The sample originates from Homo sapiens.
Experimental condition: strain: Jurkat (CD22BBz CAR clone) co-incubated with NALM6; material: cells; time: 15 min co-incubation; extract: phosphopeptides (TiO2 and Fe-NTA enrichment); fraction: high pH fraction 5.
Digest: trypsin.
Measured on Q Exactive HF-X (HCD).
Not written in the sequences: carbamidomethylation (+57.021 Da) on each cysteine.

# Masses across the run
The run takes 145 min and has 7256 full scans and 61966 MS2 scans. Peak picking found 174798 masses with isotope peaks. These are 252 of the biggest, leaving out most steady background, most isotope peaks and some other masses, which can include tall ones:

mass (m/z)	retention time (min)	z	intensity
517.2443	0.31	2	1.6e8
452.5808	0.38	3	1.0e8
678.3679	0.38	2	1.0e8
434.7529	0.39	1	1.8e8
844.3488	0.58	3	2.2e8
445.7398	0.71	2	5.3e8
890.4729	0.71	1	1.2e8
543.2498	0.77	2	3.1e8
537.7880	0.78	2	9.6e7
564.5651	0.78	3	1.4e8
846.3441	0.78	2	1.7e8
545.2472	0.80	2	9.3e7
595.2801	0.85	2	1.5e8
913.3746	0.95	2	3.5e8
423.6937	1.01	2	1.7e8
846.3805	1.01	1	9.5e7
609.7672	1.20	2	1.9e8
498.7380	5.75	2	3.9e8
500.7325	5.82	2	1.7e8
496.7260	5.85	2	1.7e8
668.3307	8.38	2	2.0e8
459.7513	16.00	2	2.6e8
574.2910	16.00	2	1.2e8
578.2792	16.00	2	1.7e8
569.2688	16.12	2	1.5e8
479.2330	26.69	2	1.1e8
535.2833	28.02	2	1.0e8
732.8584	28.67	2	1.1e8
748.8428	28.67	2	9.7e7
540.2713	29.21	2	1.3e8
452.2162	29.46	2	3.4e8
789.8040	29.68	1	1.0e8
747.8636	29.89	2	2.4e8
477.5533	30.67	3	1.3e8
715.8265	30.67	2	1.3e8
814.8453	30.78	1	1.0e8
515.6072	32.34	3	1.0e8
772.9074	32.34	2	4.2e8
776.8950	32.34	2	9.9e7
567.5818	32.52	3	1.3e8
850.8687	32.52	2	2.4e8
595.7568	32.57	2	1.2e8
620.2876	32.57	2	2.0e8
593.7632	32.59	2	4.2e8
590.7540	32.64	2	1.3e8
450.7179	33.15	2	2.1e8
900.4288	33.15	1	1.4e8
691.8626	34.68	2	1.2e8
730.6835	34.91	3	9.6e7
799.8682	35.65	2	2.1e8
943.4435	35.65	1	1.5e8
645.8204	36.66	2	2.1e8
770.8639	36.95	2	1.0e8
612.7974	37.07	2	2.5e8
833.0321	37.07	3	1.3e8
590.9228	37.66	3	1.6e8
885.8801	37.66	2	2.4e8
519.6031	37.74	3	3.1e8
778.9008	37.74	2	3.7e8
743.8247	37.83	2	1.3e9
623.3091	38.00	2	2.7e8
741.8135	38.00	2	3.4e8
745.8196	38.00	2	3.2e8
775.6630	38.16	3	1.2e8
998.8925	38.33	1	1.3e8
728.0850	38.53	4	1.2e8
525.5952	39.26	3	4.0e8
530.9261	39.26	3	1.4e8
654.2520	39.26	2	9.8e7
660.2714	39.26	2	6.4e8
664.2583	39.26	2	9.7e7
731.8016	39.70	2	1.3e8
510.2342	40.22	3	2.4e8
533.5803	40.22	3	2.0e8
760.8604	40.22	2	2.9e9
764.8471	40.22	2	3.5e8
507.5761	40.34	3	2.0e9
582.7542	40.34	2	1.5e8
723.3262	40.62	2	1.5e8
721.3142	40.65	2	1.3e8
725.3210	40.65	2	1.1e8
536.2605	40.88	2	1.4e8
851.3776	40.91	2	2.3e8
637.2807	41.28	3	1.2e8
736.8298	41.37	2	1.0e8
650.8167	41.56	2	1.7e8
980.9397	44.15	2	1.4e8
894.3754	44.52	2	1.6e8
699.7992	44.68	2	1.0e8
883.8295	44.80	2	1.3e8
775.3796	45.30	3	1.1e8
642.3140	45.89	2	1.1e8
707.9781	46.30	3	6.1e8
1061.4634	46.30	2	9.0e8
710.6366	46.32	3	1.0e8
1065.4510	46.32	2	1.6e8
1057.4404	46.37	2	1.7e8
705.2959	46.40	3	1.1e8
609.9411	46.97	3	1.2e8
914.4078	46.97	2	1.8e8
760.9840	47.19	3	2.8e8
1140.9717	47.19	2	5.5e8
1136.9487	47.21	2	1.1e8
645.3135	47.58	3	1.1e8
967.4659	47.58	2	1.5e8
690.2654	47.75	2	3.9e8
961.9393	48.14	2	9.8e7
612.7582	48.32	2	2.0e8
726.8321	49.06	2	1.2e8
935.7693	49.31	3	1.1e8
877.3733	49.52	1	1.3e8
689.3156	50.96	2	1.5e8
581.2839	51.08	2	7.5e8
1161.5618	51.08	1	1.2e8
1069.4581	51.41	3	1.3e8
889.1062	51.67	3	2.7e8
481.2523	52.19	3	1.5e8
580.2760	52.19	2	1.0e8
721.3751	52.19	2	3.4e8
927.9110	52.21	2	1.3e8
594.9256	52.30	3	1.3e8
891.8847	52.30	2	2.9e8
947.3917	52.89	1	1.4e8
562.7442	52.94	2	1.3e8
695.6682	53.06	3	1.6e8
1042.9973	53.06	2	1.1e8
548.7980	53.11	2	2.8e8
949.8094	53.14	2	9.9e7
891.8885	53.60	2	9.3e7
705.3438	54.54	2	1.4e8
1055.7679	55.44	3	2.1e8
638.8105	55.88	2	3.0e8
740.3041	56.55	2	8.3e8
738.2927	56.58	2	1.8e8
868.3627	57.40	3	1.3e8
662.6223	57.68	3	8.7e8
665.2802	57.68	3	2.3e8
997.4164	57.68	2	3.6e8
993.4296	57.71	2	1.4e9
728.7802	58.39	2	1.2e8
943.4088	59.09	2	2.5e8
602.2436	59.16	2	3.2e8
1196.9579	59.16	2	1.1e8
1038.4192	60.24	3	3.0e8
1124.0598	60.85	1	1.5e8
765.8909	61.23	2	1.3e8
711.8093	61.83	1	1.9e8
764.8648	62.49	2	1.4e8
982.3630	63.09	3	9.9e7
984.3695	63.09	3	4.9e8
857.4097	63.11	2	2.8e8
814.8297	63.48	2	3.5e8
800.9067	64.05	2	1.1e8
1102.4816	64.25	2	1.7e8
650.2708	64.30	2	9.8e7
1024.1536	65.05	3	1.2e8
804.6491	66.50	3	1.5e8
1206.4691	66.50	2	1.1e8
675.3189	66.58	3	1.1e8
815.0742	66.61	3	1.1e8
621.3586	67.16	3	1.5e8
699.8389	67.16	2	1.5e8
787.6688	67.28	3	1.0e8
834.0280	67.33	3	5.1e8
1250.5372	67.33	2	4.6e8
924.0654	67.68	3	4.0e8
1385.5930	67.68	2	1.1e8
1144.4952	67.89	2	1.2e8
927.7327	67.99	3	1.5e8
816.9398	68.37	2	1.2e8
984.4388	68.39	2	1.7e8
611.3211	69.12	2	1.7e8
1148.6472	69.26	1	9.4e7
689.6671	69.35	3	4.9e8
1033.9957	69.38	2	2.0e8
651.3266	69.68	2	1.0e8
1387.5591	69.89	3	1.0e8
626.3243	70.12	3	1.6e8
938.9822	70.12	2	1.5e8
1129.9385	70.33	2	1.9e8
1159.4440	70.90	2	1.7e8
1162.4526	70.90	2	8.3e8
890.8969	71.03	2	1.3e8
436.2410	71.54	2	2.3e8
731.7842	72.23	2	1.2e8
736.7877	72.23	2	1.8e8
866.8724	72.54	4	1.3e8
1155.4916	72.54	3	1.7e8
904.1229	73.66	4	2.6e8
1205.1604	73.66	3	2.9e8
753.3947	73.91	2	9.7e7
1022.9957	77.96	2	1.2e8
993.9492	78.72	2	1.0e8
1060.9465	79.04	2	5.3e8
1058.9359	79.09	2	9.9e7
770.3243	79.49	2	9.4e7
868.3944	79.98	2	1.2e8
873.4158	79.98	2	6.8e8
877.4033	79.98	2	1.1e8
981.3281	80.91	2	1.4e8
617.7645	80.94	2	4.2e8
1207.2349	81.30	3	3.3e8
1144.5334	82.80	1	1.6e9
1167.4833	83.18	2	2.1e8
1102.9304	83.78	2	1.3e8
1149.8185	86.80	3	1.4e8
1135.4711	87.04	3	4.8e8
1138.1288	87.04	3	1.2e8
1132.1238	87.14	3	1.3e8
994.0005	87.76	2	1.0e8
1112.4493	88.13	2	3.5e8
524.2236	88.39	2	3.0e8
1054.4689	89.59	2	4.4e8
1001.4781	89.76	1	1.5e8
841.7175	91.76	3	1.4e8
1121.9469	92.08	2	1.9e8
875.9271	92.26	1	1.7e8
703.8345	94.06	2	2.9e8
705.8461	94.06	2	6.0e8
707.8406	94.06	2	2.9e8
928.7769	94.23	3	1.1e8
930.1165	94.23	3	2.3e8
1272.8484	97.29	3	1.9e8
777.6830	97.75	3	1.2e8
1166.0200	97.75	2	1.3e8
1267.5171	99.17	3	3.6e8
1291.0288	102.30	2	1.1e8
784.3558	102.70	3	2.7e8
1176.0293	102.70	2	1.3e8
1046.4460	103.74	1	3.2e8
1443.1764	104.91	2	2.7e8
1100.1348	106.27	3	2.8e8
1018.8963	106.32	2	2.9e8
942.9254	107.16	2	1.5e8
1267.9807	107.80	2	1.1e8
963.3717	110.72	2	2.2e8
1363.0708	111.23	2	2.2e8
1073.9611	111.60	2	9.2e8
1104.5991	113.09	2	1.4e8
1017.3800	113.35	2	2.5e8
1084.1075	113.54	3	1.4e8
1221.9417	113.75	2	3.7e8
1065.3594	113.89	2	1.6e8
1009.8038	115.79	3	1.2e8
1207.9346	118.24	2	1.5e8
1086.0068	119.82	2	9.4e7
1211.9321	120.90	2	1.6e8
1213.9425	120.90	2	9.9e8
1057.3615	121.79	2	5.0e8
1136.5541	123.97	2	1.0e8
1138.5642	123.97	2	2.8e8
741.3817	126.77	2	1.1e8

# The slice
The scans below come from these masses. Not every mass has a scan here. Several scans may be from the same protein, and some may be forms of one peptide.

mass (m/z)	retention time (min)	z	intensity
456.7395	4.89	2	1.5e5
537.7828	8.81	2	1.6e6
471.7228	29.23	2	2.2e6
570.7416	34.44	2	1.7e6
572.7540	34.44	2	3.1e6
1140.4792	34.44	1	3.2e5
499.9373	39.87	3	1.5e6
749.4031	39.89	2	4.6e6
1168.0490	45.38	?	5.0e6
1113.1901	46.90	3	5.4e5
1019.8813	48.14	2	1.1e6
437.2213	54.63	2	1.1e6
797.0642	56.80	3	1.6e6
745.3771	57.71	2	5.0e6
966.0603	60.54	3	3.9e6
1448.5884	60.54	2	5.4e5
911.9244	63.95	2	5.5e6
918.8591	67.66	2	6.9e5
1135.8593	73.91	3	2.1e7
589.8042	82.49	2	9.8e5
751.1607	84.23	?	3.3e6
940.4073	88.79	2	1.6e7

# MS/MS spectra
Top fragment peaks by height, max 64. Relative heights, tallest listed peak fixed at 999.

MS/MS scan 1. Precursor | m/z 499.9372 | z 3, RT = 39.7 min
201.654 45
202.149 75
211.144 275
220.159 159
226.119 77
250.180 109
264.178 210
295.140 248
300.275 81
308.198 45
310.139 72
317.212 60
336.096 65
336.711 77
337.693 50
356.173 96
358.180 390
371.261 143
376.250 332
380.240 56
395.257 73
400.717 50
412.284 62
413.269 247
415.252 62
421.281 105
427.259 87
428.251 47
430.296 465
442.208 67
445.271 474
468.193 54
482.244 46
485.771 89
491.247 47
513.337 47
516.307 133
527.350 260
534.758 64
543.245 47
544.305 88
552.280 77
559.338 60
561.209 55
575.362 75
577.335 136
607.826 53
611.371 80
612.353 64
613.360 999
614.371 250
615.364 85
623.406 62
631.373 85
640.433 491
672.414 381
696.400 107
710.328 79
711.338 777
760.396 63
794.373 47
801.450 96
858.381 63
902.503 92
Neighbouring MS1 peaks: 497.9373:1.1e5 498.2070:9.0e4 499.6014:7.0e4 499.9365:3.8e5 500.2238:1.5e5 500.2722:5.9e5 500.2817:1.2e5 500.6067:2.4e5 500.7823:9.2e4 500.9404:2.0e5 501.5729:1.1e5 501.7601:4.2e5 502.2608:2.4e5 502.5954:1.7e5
Call: SK[+4.0251]PIPIM[+15.9949]PAS[+79.9663]PQK[+4.0251] (confident)
Fragment assignments:
- 376.250: y3
- 543.245: y4
- 711.338: y6
- 356.173: y6^2
- 858.381: y7
- 534.758: y9^2
- 220.159: b2
- 317.212: b3
- 430.296: b4
- 527.350: b5
- 264.178: b5^2
- 640.433: b6
- 445.271: y4-H3PO4
- 516.307: y5-H3PO4
- 613.360: y6-H3PO4
- 760.396: y7-H3PO4
- 794.373: y7-CH4SO
- 485.771: y9-H3PO4^2
- 202.149: b2-H2O
- 412.284: b4-H2O
- 413.269: b4-NH3
- 623.406: b6-NH3
- 211.144: int PI
- 226.119: int PQ
- 308.198: int PIP
- 336.096: int PAS[+79.9663]
- 358.180: int PIM[+15.9949]
- 421.281: int PIPI
- 561.209: int PAS[+79.9663]PQ

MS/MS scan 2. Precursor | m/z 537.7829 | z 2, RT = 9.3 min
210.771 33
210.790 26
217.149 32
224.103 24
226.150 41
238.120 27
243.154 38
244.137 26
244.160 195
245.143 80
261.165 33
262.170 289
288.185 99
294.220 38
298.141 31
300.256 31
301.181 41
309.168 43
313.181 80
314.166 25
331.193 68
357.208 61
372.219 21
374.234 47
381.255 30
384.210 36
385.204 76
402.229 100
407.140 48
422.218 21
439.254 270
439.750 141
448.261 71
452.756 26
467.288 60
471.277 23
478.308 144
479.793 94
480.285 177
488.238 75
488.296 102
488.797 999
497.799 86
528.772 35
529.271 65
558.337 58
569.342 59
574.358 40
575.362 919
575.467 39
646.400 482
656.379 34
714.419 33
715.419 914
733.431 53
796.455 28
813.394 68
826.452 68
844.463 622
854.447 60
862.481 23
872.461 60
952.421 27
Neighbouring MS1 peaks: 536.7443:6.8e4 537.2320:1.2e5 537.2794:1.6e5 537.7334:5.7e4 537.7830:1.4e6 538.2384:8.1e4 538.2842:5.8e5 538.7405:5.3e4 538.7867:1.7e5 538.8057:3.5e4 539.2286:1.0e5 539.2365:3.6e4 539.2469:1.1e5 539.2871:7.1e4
Call: K[+4.0251]ES[+79.9663]APPSLR[+6.0201] (confident)
Fragment assignments:
- 294.220: y2
- 381.255: y3
- 478.308: y4
- 575.362: y5
- 288.185: y5^2
- 646.400: y6
- 813.394: y7
- 262.170: b2
- 558.337: y5-NH3
- 715.419: y7-H3PO4
- 844.463: y8-H3PO4
- 244.160: b2-H2O
- 245.143: b2-NH3
- 331.193: b3-H3PO4
- 402.229: b4-H3PO4
- 796.455: b8-H3PO4
- 488.797: precursor-H3PO4^2
- 528.772: precursor-H2O^2
- 529.271: precursor-NH3^2

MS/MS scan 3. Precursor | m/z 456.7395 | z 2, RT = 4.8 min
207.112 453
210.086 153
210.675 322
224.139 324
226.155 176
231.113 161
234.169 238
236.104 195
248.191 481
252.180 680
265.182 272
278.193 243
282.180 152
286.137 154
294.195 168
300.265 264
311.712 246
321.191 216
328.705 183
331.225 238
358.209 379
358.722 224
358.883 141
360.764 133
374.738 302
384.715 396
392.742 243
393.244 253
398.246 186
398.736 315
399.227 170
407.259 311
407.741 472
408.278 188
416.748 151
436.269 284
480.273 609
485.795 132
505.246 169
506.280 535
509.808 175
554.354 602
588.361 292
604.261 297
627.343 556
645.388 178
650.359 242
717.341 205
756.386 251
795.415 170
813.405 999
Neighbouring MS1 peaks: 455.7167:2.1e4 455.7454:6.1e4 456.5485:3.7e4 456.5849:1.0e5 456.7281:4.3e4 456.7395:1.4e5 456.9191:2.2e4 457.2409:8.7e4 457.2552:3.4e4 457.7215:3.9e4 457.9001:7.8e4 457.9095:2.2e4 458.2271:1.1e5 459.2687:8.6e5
Call: VGEFSGANK[+4.0251] (confident)
Fragment assignments:
- 265.182: y2
- 393.244: y4
- 480.273: y5
- 627.343: y6
- 756.386: y7
- 813.405: y8
- 286.137: b3

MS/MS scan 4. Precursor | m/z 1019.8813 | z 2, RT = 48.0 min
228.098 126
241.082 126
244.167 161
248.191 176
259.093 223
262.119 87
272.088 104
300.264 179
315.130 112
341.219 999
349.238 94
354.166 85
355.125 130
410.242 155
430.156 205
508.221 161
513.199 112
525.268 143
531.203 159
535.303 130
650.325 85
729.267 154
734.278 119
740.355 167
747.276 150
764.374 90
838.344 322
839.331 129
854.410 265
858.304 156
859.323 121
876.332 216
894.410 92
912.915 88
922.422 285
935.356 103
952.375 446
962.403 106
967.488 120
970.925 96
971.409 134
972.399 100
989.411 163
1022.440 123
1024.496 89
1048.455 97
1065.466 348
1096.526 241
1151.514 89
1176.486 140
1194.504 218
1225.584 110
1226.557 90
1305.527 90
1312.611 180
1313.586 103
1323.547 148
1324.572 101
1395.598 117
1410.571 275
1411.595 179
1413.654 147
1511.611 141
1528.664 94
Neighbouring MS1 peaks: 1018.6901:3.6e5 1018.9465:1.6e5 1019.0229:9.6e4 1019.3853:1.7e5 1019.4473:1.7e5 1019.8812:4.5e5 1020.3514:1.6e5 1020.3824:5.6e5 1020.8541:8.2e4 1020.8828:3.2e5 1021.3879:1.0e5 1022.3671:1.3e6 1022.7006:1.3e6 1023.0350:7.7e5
Call: SAS[+79.9663]SDTSEELNSQDS[+79.9663]PPK (likely); or SASS[+79.9663]DTSEELNSQDS[+79.9663]PPK (unlikely); or S[+79.9663]ASSDTSEELNSQDS[+79.9663]PPK (unlikely)
Positional isomers that this scan does not fully resolve.
Fragment assignments (top candidate):
- 244.167: y2
- 341.219: y3
- 508.221: y4
- 838.344: y7
- 952.375: y8
- 1065.466: y9
- 1194.504: y10
- 1323.547: y11
- 1410.571: y12
- 1511.611: y13
- 410.242: y4-H3PO4
- 525.268: y5-H3PO4
- 734.278: y6-NH3
- 740.355: y7-H3PO4
- 854.410: y8-H3PO4
- 935.356: y8-NH3
- 967.488: y9-H3PO4
- 1048.455: y9-NH3
- 1096.526: y10-H3PO4
- 1176.486: y10-H2O
- 1225.584: y11-H3PO4
- 1305.527: y11-H2O
- 1312.611: y12-H3PO4
- 1413.654: y13-H3PO4
- 1528.664: y14-H3PO4
- 228.098: b3-H3PO4
- 315.130: b4-H3PO4
- 430.156: b5-H3PO4
- 531.203: b6-H3PO4
- 747.276: b8-H3PO4
- 876.332: b9-H3PO4
- 989.411: b10-H3PO4
- 241.082: int EE-H2O
- 259.093: int EE

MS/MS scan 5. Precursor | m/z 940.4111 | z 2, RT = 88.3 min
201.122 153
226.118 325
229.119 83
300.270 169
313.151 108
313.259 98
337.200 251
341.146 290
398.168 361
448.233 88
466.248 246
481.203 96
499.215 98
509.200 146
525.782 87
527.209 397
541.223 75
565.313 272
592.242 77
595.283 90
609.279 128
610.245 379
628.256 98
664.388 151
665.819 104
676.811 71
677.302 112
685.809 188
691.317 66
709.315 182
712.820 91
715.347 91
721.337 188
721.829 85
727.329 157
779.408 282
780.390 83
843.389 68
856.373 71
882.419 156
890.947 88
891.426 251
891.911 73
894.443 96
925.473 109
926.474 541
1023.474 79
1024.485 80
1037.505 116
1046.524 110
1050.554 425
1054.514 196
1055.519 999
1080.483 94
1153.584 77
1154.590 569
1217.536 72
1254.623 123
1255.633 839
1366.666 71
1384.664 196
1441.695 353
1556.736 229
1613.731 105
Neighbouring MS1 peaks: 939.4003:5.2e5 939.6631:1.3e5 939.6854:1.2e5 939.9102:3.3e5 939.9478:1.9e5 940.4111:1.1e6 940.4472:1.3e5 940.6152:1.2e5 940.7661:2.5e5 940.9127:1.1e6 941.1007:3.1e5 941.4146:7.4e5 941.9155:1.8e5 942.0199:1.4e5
Call: S[+79.9663]VGDGETVEFDVVEGEK[+4.0251] (confident)
Fragment assignments:
- 337.200: y3
- 466.248: y4
- 565.313: y5
- 664.388: y6
- 779.408: y7
- 926.474: y8
- 1055.519: y9
- 1154.590: y10
- 1255.633: y11
- 1384.664: y12
- 1441.695: y13
- 1556.736: y14
- 1613.731: y15
- 448.233: y4-H2O
- 1037.505: y9-H2O
- 1366.666: y12-H2O
- 226.118: b3-H3PO4
- 341.146: b4-H3PO4
- 398.168: b5-H3PO4
- 527.209: b6-H3PO4
- 628.256: b7-H3PO4
- 727.329: b8-H3PO4
- 856.373: b9-H3PO4
- 1217.536: b12-H3PO4
- 891.426: precursor-H3PO4^2
- 201.122: int TV
- 229.119: int VE

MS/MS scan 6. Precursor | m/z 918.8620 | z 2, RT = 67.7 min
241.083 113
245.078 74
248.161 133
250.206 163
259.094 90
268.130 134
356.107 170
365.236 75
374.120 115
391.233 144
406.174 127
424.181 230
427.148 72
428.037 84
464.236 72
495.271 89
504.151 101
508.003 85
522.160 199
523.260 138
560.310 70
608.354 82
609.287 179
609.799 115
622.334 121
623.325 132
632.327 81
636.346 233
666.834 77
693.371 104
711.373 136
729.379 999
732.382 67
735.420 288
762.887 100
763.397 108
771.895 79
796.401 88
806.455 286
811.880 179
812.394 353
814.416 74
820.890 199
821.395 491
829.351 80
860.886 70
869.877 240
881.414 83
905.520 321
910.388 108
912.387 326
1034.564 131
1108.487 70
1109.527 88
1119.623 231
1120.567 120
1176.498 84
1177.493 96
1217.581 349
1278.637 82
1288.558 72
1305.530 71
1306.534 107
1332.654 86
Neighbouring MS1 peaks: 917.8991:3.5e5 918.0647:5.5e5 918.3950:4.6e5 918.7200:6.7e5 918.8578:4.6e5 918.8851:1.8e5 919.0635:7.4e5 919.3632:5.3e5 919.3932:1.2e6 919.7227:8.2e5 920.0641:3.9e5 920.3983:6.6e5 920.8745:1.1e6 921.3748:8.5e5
Call: T[+79.9663]PSSS[+79.9663]PPIT[+79.9663]PPASETK (possible); or T[+79.9663]PSS[+79.9663]SPPIT[+79.9663]PPASETK (unlikely); or TPS[+79.9663]SS[+79.9663]PPIT[+79.9663]PPASETK (unlikely)
Positional isomers that this scan does not fully resolve.
Fragment assignments (top candidate):
- 248.161: y2
- 464.236: y4
- 632.327: y6
- 729.379: y7
- 910.388: y8
- 1217.581: y11
- 711.373: y7-H2O
- 560.310: y11-H3PO4^2
- 268.130: b3-H3PO4
- 522.160: b5-H3PO4
- 829.351: b8-H3PO4
- 869.877: precursor-H3PO4^2

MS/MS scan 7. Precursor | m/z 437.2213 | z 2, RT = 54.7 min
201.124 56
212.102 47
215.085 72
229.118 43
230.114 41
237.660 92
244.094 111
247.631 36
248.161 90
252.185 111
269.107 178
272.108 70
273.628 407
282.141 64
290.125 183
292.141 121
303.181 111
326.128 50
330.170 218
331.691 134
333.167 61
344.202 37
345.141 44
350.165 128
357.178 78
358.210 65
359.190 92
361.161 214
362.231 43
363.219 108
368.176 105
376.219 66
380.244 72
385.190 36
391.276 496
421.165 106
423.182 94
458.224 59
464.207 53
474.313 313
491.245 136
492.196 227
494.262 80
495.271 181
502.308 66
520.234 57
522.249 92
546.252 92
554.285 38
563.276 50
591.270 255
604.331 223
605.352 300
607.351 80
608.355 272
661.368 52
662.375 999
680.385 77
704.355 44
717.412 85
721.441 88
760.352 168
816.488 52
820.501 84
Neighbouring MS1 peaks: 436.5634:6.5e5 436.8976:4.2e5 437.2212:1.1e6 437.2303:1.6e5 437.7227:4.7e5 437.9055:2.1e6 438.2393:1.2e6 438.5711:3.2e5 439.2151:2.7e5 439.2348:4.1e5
Call: LGMT[+79.9663]PIR[+6.0201] (confident)
Fragment assignments:
- 391.276: y3
- 760.352: y6
- 474.313: y4-H3PO4
- 554.285: y4-H2O
- 237.660: y4-H3PO4^2
- 605.352: y5-H3PO4
- 303.181: y5-H3PO4^2
- 662.375: y6-H3PO4
- 331.691: y6-H3PO4^2
- 385.190: b4-H3PO4

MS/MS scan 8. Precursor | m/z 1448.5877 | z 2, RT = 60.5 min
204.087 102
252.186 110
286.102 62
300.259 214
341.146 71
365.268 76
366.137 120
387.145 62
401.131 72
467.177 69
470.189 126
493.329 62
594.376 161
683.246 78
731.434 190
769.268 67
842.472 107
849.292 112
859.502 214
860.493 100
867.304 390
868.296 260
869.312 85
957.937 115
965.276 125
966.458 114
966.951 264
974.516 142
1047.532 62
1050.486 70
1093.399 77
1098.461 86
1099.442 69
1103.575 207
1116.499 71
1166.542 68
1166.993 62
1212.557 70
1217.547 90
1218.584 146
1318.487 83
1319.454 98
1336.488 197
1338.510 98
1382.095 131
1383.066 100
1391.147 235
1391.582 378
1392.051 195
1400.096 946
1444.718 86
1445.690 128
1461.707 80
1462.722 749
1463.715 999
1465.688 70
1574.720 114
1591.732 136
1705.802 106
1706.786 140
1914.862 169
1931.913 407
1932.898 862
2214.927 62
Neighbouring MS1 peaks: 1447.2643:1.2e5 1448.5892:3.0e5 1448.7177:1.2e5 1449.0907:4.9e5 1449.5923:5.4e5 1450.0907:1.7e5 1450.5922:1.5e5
Call: YSDTTDS[+79.9663]DPENEPFDEDQHTQITK[+4.0251] (likely); or YSDTT[+79.9663]DSDPENEPFDEDQHTQITK[+4.0251] (unlikely)
Positional isomers that this scan does not fully resolve.
Fragment assignments (top candidate):
- 252.186: y2
- 365.268: y3
- 493.329: y4
- 594.376: y5
- 731.434: y6
- 859.502: y7
- 974.516: y8
- 1103.575: y9
- 1218.584: y10
- 1462.722: y12
- 1591.732: y13
- 1705.802: y14
- 1931.913: y16
- 966.458: y16^2
- 366.137: b3
- 467.177: b4
- 683.246: b6
- 965.276: b8
- 842.472: y7-NH3
- 1444.718: y12-H2O
- 1445.690: y12-NH3
- 1574.720: y13-NH3
- 1914.862: y16-NH3
- 957.937: y16-NH3^2
- 1098.461: y18-H2O^2
- 867.304: b8-H3PO4
- 1093.399: b10-H3PO4
- 1336.488: b12-H3PO4
- 341.146: int PEN
- 470.189: int PENE
- 1463.715: y12 13C

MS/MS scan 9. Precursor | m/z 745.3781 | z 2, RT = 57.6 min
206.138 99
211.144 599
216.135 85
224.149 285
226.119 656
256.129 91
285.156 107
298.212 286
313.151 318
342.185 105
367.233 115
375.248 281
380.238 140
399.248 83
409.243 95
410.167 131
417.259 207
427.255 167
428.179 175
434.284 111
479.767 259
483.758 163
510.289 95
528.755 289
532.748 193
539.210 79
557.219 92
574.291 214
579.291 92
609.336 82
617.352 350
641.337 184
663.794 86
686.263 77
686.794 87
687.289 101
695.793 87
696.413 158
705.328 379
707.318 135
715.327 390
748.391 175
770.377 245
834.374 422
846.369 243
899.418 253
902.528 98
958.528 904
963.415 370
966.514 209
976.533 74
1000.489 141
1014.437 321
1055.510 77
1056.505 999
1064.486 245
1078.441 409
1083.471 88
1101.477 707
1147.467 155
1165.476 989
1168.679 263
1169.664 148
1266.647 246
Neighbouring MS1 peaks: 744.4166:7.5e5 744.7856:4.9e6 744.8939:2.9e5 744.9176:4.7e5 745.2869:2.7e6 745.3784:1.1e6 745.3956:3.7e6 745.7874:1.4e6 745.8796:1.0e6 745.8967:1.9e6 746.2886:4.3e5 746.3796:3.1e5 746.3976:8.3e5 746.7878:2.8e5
Call: SKPIPIM[+15.9949]PAS[+79.9663]PQK (probable)
Fragment assignments:
- 707.318: y6
- 1064.486: y9
- 532.748: y9^2
- 216.135: b2
- 609.336: y6-H3PO4
- 966.514: y9-H3PO4
- 1000.489: y9-CH4SO
- 483.758: y9-H3PO4^2
- 409.243: b4-NH3

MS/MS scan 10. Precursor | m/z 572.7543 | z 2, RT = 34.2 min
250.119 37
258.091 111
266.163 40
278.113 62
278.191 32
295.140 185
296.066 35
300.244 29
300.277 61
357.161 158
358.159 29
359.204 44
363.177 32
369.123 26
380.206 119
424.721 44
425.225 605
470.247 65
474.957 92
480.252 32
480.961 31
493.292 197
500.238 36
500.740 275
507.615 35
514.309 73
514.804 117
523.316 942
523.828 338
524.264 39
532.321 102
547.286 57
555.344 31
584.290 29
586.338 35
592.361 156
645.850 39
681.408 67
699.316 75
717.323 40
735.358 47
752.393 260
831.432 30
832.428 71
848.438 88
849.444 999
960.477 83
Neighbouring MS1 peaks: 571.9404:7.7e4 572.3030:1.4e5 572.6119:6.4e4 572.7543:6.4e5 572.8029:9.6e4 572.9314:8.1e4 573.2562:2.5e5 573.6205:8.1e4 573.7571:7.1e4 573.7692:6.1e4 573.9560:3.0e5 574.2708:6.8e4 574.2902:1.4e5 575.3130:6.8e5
Call: S[+79.9663]QPCVLNDK[+4.0251] (confident)
Fragment assignments:
- 266.163: y2
- 380.206: y3
- 493.292: y4
- 592.361: y5
- 752.393: y6
- 849.444: y7
- 425.225: y7^2
- 296.066: b2
- 363.177: y3-NH3
- 735.358: y6-NH3
- 831.432: y7-H2O
- 832.428: y7-NH3
- 960.477: y8-NH3
- 480.252: y8-H2O^2
- 295.140: b3-H3PO4
- 258.091: int PC
- 357.161: int PCV
- 470.247: int PCVL
- 584.290: int PCVLN
- 699.316: int PCVLND

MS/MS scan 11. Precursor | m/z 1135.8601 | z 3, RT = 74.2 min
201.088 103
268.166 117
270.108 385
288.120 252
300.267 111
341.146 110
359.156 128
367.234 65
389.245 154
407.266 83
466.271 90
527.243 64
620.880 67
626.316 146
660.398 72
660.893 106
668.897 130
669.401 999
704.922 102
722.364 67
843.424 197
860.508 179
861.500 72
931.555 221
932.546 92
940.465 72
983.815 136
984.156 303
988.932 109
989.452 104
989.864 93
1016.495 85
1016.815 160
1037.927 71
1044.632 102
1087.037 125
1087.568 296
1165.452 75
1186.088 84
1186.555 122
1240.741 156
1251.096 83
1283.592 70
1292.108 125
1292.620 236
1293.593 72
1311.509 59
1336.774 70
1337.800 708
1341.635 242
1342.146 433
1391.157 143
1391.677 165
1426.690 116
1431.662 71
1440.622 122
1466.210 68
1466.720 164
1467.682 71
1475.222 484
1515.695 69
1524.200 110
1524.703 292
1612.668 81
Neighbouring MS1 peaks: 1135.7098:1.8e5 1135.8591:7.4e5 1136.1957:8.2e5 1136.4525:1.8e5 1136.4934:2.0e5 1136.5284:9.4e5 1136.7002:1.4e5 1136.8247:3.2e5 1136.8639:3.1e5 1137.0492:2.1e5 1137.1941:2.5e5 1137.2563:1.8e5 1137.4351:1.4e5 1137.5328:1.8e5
Call: GTEAPAVVT[+79.9663]EEEDDDEETAPPVIAPR[+6.0201]PDHTK[+4.0251] (likely); or GTEAPAVVTEEEDDDEET[+79.9663]APPVIAPR[+6.0201]PDHTK[+4.0251] (unlikely)
Positional isomers that this scan does not fully resolve.
Fragment assignments (top candidate):
- 389.245: y3
- 860.508: y7
- 466.271: y8^2
- 1044.632: y9
- 1240.741: y11
- 620.880: y11^2
- 1337.800: y12
- 669.401: y12^2
- 704.922: y13^2
- 1186.088: y21^2
- 1524.200: y27^2
- 288.120: b3
- 359.156: b4
- 527.243: b6
- 626.316: b7
- 660.398: y12-H2O^2
- 660.893: y12-NH3^2
- 1292.108: y23-H3PO4^2
- 1341.635: y24-H3PO4^2
- 1391.157: y25-H3PO4^2
- 1431.662: y25-NH3^2
- 1426.690: y26-H3PO4^2
- 1475.222: y27-H3PO4^2
- 1515.695: y27-NH3^2
- 270.108: b3-H2O
- 341.146: b4-H2O
- 201.088: int EA
- 268.166: int PAV
- 367.234: int PAVV
- 407.266: int PPVI
- 1292.620: y23-H3PO4^2 13C
- 1342.146: y24-H3PO4^2 13C
- 1524.703: y27^2 13C

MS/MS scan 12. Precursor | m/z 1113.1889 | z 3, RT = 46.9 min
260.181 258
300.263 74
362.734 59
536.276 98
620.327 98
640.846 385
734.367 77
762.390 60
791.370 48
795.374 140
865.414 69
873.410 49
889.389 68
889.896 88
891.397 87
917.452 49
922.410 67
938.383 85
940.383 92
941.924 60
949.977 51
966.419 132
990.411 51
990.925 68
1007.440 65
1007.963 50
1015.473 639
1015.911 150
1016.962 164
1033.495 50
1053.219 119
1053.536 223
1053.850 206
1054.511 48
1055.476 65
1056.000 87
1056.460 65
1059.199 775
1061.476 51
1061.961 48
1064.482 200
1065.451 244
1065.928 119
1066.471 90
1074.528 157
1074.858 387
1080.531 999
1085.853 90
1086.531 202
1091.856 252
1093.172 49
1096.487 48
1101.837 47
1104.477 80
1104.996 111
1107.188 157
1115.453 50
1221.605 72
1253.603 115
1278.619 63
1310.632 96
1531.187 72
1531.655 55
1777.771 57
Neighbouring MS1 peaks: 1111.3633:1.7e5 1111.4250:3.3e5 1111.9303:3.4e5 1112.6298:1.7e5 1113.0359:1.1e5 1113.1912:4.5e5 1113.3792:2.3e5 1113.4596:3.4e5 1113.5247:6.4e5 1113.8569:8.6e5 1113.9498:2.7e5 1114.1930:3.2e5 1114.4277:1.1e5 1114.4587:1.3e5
Call: R[+6.0201]PQYS[+79.9663]NPPVQGEVM[+15.9949]EGADNQGAGEQGR[+6.0201]PVR[+6.0201] (possible)
Fragment assignments:
- 362.734: y6^2
- 640.846: y12^2
- 762.390: y15^2
- 1253.603: y24^2
- 1310.632: y25^2
- 260.181: b2
- 1221.605: y24-CH4SO^2
- 1531.187: y28-NH3^2
- 620.327: b5-H3PO4
- 734.367: b6-H3PO4
- 1080.531: precursor-H3PO4^3
- 1091.856: precursor-CH4SO^3
- 1107.188: precursor-H2O^3

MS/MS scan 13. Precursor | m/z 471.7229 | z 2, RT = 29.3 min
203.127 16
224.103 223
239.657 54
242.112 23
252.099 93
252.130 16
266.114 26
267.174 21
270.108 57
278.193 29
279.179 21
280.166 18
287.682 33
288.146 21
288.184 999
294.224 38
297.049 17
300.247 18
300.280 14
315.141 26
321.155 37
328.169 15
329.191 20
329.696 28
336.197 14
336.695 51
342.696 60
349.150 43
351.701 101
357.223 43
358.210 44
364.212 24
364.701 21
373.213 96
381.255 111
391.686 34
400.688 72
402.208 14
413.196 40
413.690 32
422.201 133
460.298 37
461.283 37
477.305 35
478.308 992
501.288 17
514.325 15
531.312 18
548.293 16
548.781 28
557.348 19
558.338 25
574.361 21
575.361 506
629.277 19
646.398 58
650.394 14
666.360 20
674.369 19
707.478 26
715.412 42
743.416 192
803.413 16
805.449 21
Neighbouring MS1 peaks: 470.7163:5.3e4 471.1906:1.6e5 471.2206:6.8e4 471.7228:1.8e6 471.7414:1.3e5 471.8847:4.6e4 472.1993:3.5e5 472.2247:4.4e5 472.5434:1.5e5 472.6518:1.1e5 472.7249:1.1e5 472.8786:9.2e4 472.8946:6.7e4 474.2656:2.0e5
Compared with scan 2, the neutral mass is about 132.12 Da lighter. The peaks in common include that scan's y2, y3, y4, y5, y5^2 and y6.
Call: ES[+79.9663]APPSLR[+6.0201] (confident)
Fragment assignments:
- 294.224: y2
- 381.255: y3
- 478.308: y4
- 239.657: y4^2
- 575.361: y5
- 288.184: y5^2
- 646.398: y6
- 297.049: b2
- 460.298: y4-H2O
- 461.283: y4-NH3
- 557.348: y5-H2O
- 558.338: y5-NH3
- 279.179: y5-H2O^2
- 715.412: y7-H3PO4
- 358.210: y7-H3PO4^2
- 270.108: b3-H3PO4

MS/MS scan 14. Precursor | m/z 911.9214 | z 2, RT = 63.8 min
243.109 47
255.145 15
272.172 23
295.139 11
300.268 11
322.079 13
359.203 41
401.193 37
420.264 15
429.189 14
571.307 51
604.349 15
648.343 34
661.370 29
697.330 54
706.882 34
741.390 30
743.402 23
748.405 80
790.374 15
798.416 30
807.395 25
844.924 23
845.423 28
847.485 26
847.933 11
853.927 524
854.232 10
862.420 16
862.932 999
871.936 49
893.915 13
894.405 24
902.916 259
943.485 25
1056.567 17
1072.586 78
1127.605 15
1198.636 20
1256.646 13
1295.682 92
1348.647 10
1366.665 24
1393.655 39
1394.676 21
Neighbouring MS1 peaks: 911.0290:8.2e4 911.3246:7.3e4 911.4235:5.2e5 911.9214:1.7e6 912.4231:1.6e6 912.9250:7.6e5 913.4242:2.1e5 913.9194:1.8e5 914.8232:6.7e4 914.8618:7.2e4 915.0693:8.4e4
Call: ENS[+79.9663]REALAEAALESPR (confident)
Fragment assignments:
- 272.172: y2
- 359.203: y3
- 743.402: y7
- 943.485: y9
- 1056.567: y10
- 1127.605: y11
- 1256.646: y12
- 706.882: y13^2
- 790.374: y14^2
- 255.145: y2-NH3
- 741.390: y14-H3PO4^2
- 798.416: y15-H3PO4^2
- 1366.665: b13-H3PO4
- 862.932: precursor-H3PO4^2
- 902.916: precursor-H2O^2

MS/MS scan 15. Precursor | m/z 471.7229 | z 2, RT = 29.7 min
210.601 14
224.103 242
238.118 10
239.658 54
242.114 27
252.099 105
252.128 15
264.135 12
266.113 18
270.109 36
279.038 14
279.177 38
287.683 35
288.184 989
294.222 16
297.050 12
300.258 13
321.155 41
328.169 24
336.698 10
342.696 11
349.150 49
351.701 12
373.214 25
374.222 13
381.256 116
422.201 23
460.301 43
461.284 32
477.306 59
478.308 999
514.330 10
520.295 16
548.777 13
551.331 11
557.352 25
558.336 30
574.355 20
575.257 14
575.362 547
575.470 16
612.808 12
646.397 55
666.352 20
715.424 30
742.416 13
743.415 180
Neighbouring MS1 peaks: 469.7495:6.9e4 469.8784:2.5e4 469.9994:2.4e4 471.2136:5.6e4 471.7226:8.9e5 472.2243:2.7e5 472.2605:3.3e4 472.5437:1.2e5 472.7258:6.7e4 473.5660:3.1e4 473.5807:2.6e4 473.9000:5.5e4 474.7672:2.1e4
Same precursor as scan 13 and at about the same time. Shared peaks include that scan's b2, y2, y3, y4, y4^2, y5, y5^2 and y6.
Call: ES[+79.9663]APPSLR[+6.0201] (confident)
Fragment assignments:
- 294.222: y2
- 381.256: y3
- 478.308: y4
- 239.658: y4^2
- 575.362: y5
- 288.184: y5^2
- 646.397: y6
- 297.050: b2
- 460.301: y4-H2O
- 461.284: y4-NH3
- 557.352: y5-H2O
- 558.336: y5-NH3
- 279.177: y5-H2O^2
- 715.424: y7-H3PO4
- 279.038: b2-H2O
- 270.109: b3-H3PO4

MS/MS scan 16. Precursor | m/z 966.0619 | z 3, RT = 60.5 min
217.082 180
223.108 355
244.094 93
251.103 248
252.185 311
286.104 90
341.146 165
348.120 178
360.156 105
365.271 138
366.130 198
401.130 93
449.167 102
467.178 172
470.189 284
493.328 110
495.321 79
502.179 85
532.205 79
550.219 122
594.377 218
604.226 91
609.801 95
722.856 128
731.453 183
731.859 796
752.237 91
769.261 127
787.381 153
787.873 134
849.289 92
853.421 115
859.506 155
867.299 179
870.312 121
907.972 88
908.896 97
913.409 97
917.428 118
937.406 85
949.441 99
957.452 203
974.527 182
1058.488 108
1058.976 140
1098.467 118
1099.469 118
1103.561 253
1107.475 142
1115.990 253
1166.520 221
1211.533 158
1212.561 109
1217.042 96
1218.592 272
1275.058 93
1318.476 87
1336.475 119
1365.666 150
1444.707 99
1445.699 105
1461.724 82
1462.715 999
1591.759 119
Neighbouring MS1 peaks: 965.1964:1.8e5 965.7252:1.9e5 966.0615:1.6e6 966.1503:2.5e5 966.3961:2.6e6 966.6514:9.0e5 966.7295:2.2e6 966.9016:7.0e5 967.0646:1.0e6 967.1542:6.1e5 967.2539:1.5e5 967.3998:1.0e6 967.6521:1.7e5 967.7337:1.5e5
Call: YSDTTDS[+79.9663]DPENEPFDEDQHTQITK[+4.0251] (confident)
Fragment assignments:
- 252.185: y2
- 365.271: y3
- 493.328: y4
- 594.377: y5
- 974.527: y8
- 1103.561: y9
- 1218.592: y10
- 609.801: y10^2
- 1365.666: y11
- 1462.715: y12
- 731.859: y12^2
- 1591.759: y13
- 1107.475: y18^2
- 251.103: b2
- 366.130: b3
- 467.178: b4
- 1444.707: y12-H2O
- 1445.699: y12-NH3
- 722.856: y12-H2O^2
- 787.381: y13-H2O^2
- 787.873: y13-NH3^2
- 957.452: y16-H2O^2
- 1098.467: y18-H2O^2
- 1115.990: y19-H3PO4^2
- 1166.520: y20-H3PO4^2
- 1217.042: y21-H3PO4^2
- 348.120: b3-H2O
- 449.167: b4-H2O
- 550.219: b5-H2O
- 867.299: b8-H3PO4
- 1336.475: b12-H3PO4
- 223.108: a2
- 217.082: int DT
- 244.094: int EN
- 341.146: int PEN
- 360.156: int PFD
- 470.189: int PENE
- 604.226: int PFDED

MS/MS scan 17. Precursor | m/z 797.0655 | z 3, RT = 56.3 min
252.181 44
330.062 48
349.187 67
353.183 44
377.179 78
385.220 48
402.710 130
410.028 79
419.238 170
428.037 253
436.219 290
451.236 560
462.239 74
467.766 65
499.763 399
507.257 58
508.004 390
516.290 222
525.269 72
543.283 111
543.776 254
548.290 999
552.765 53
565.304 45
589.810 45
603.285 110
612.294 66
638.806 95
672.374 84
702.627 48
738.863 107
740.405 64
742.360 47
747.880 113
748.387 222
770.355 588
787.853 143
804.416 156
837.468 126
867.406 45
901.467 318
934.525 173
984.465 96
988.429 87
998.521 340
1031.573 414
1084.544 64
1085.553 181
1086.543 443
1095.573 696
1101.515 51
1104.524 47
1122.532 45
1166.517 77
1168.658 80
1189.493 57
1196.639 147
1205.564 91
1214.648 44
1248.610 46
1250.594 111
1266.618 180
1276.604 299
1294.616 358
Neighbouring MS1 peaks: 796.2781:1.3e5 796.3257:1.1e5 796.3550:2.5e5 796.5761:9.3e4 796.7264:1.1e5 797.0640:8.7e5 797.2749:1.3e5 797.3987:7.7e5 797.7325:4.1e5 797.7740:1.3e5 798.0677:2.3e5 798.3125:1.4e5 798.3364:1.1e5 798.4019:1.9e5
Call: TR[+6.0201]S[+79.9663]EPLPPSATAPPPPGPM[+15.9949]QPR[+6.0201] (likely); or T[+79.9663]R[+6.0201]SEPLPPSATAPPPPGPM[+15.9949]QPR[+6.0201] (unlikely)
Positional isomers that this scan does not fully resolve.
Fragment assignments (top candidate):
- 804.416: y7
- 402.710: y7^2
- 901.467: y8
- 451.236: y8^2
- 998.521: y9
- 499.763: y9^2
- 1095.573: y10
- 548.290: y10^2
- 770.355: b6
- 867.406: b7
- 1122.532: b10
- 612.294: b11^2
- 1294.616: b12
- 837.468: y8-CH4SO
- 419.238: y8-CH4SO^2
- 934.525: y9-CH4SO
- 467.766: y9-CH4SO^2
- 1031.573: y10-CH4SO
- 516.290: y10-CH4SO^2
- 462.239: b4-H3PO4
- 672.374: b6-H3PO4
- 385.220: b7-H3PO4^2
- 1104.524: b10-H2O
- 552.765: b10-H2O^2
- 1205.564: b11-H2O
- 603.285: b11-H2O^2
- 1196.639: b12-H3PO4
- 1276.604: b12-H2O
- 638.806: b12-H2O^2
- 742.360: a6
- 1266.618: a12
- 349.187: int PPPG
- 353.183: int PPSA
- 525.269: int PPSATA

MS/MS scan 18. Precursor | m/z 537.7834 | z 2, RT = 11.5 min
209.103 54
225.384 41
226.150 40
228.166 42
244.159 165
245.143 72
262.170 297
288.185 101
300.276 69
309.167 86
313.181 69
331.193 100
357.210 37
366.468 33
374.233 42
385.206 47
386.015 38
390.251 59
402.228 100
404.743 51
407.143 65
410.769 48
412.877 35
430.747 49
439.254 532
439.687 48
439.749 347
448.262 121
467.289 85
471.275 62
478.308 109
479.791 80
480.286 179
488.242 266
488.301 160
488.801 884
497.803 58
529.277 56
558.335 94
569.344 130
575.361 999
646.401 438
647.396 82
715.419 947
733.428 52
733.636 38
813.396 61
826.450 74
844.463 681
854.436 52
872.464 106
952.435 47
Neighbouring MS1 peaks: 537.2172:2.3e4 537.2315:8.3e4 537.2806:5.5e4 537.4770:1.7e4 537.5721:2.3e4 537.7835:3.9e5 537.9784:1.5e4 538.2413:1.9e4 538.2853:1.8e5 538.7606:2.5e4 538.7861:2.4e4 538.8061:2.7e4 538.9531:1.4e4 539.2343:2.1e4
Same precursor as scan 2, but 2 min later. Recurring here: scan 2's b2, y4, y5, y5^2, y6 and y7.
Call: K[+4.0251]ES[+79.9663]APPSLR[+6.0201] (confident)
Fragment assignments:
- 478.308: y4
- 575.361: y5
- 288.185: y5^2
- 646.401: y6
- 813.396: y7
- 262.170: b2
- 558.335: y5-NH3
- 715.419: y7-H3PO4
- 844.463: y8-H3PO4
- 244.159: b2-H2O
- 245.143: b2-NH3
- 331.193: b3-H3PO4
- 402.228: b4-H3PO4

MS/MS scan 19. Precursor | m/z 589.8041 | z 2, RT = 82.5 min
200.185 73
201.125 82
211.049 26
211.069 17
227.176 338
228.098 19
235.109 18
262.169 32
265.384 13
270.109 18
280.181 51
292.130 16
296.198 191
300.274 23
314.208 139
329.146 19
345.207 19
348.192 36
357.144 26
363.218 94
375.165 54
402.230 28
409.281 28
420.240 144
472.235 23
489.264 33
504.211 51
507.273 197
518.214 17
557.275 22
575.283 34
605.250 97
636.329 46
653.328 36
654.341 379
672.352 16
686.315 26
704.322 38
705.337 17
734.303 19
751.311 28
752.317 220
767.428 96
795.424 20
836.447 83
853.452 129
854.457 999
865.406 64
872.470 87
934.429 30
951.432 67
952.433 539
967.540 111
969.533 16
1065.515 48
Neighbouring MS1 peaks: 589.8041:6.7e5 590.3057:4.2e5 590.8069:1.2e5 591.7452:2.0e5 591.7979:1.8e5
Call: IISIFSGT[+79.9663]EK[+4.0251] (confident)
Fragment assignments:
- 280.181: y2
- 518.214: y4
- 605.250: y5
- 752.317: y6
- 865.406: y7
- 952.433: y8
- 1065.515: y9
- 227.176: b2
- 314.208: b3
- 262.169: y2-H2O
- 363.218: y3-H3PO4
- 420.240: y4-H3PO4
- 507.273: y5-H3PO4
- 654.341: y6-H3PO4
- 734.303: y6-H2O
- 767.428: y7-H3PO4
- 854.457: y8-H3PO4
- 934.429: y8-H2O
- 967.540: y9-H3PO4
- 296.198: b3-H2O
- 409.281: b4-H2O
- 201.125: int IS
- 235.109: int FS
- 292.130: int FSG
- 348.192: int SIF

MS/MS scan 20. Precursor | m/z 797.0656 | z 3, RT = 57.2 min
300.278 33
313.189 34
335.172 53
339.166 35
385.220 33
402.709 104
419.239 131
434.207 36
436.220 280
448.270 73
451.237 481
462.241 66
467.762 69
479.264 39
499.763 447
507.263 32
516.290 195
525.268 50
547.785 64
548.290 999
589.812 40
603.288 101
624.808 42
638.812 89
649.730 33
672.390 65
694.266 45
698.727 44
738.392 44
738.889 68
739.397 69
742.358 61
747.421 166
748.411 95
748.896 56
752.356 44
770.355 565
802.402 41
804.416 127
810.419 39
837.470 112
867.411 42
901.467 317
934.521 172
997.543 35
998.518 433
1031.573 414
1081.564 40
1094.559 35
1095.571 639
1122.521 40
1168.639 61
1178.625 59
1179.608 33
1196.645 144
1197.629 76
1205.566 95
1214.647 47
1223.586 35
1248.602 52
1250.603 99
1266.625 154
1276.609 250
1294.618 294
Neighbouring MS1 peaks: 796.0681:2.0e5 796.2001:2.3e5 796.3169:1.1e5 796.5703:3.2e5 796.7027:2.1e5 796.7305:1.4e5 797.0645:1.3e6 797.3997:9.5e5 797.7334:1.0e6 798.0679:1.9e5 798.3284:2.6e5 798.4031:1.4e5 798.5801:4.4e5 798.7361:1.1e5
Call: TR[+6.0201]S[+79.9663]EPLPPSATAPPPPGPM[+15.9949]QPR[+6.0201] (likely); or T[+79.9663]R[+6.0201]SEPLPPSATAPPPPGPM[+15.9949]QPR[+6.0201] (unlikely)
Positional isomers that this scan does not fully resolve.
Fragment assignments (top candidate):
- 804.416: y7
- 402.709: y7^2
- 901.467: y8
- 451.237: y8^2
- 998.518: y9
- 499.763: y9^2
- 1095.571: y10
- 548.290: y10^2
- 810.419: y16^2
- 770.355: b6
- 867.411: b7
- 434.207: b7^2
- 1122.521: b10
- 1223.586: b11
- 1294.618: b12
- 837.470: y8-CH4SO
- 419.239: y8-CH4SO^2
- 934.521: y9-CH4SO
- 467.762: y9-CH4SO^2
- 1031.573: y10-CH4SO
- 516.290: y10-CH4SO^2
- 462.241: b4-H3PO4
- 385.220: b7-H3PO4^2
- 1205.566: b11-H2O
- 603.288: b11-H2O^2
- 1196.645: b12-H3PO4
- 1276.609: b12-H2O
- 638.812: b12-H2O^2
- 742.358: a6
- 1266.625: a12
- 525.268: int PPSATA

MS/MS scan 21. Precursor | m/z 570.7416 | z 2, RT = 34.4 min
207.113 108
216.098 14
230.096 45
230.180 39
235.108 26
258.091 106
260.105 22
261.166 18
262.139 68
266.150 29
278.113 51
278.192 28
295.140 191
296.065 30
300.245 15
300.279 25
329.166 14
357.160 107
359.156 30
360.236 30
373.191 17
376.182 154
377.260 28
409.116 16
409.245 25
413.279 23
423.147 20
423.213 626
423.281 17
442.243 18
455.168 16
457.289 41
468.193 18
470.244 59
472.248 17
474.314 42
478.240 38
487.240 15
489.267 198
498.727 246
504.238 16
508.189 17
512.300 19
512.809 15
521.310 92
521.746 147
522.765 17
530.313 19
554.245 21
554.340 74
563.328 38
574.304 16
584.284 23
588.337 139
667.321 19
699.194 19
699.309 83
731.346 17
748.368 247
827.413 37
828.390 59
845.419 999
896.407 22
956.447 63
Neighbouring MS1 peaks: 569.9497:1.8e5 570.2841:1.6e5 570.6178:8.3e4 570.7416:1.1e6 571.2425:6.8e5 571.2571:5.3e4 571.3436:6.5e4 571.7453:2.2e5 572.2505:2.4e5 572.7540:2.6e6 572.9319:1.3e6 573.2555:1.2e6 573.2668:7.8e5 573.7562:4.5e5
Relative to scan 10, this peptide measures about 4.03 Da lighter. Recurring here: that scan's b2. Shifted by that mass: that scan's y2 to 262.139, y3 to 376.182, y4 to 489.267, y5 to 588.337, y6 to 748.368.
Call: S[+79.9663]QPCVLNDK (confident)
Fragment assignments:
- 262.139: y2
- 376.182: y3
- 489.267: y4
- 588.337: y5
- 748.368: y6
- 845.419: y7
- 423.213: y7^2
- 487.240: y8^2
- 296.065: b2
- 359.156: y3-NH3
- 731.346: y6-NH3
- 827.413: y7-H2O
- 828.390: y7-NH3
- 956.447: y8-NH3
- 478.240: y8-H2O^2
- 295.140: b3-H3PO4
- 455.168: b4-H3PO4
- 554.245: b5-H3PO4
- 667.321: b6-H3PO4
- 230.096: int PC-CO
- 258.091: int PC
- 260.105: int CV
- 357.160: int PCV
- 373.191: int CVL
- 470.244: int PCVL
- 584.284: int PCVLN
- 699.309: int PCVLND

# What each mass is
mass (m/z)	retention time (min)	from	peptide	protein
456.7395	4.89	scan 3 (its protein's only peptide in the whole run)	VGEFSGANK[+4.0251]	TXN (rests on one peptide)
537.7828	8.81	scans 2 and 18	K[+4.0251]ES[+79.9663]APPSLR[+6.0201]	HDAC7
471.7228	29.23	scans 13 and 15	ES[+79.9663]APPSLR[+6.0201]	HDAC7
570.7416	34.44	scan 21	S[+79.9663]QPCVLNDK	FAM53B
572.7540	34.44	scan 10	S[+79.9663]QPCVLNDK[+4.0251]	FAM53B
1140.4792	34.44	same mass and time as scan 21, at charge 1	S[+79.9663]QPCVLNDK	FAM53B
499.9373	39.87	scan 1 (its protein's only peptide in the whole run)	SK[+4.0251]PIPIM[+15.9949]PAS[+79.9663]PQK[+4.0251]	DNM1L (rests on one peptide)
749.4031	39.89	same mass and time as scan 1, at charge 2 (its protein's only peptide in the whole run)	SK[+4.0251]PIPIM[+15.9949]PAS[+79.9663]PQK[+4.0251]	DNM1L (rests on one peptide)
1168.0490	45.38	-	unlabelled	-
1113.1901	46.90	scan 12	R[+6.0201]PQYS[+79.9663]NPPVQGEVM[+15.9949]EGADNQGAGEQGR[+6.0201]PVR[+6.0201] (uncertain)	YBX1, if the peptide is right
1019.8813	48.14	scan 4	SAS[+79.9663]SDTSEELNSQDS[+79.9663]PPK (site uncertain)	NHERF1
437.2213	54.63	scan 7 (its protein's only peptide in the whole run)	LGMT[+79.9663]PIR[+6.0201]	SMCHD1 (rests on one peptide)
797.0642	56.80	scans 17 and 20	TR[+6.0201]S[+79.9663]EPLPPSATAPPPPGPM[+15.9949]QPR[+6.0201] (site uncertain)	HDAC7
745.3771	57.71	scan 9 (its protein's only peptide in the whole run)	SKPIPIM[+15.9949]PAS[+79.9663]PQK	DNM1L (rests on one peptide)
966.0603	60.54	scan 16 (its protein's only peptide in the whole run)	YSDTTDS[+79.9663]DPENEPFDEDQHTQITK[+4.0251]	PTEN (rests on one peptide)
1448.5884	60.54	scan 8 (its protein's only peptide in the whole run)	YSDTTDS[+79.9663]DPENEPFDEDQHTQITK[+4.0251] (site uncertain)	PTEN (rests on one peptide)
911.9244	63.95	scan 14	ENS[+79.9663]REALAEAALESPR	NHERF1
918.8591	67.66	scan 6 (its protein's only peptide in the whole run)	T[+79.9663]PSSS[+79.9663]PPIT[+79.9663]PPASETK (site uncertain)	DTL (rests on one peptide)
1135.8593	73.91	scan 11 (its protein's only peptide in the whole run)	GTEAPAVVT[+79.9663]EEEDDDEETAPPVIAPR[+6.0201]PDHTK[+4.0251] (site uncertain)	PAK2 (rests on one peptide)
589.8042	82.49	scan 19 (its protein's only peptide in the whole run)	IISIFSGT[+79.9663]EK[+4.0251]	PAK2 (rests on one peptide)
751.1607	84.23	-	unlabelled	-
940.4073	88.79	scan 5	S[+79.9663]VGDGETVEFDVVEGEK[+4.0251]	YBX1 (or a close relative)

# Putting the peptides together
- Scans 2, 13, 15, 17, 18 and 20: 3 peptides of Histone deacetylase 7 (HDAC7, Q8WUI4). These scans cover residues 179-187 and 356-377 of its 952 residues.
- Scans 4 and 14: 2 peptides of Na(+)/H(+) exchange regulatory cofactor NHE-RF1 (NHERF1, O14745). These scans cover residues 267-282 and 288-305 of its 358 residues.
- Scans 11 and 19: 2 peptides of Serine/threonine-protein kinase PAK 2 (PAK2, Q13177). These scans cover residues 53-62 and 161-191 of its 524 residues.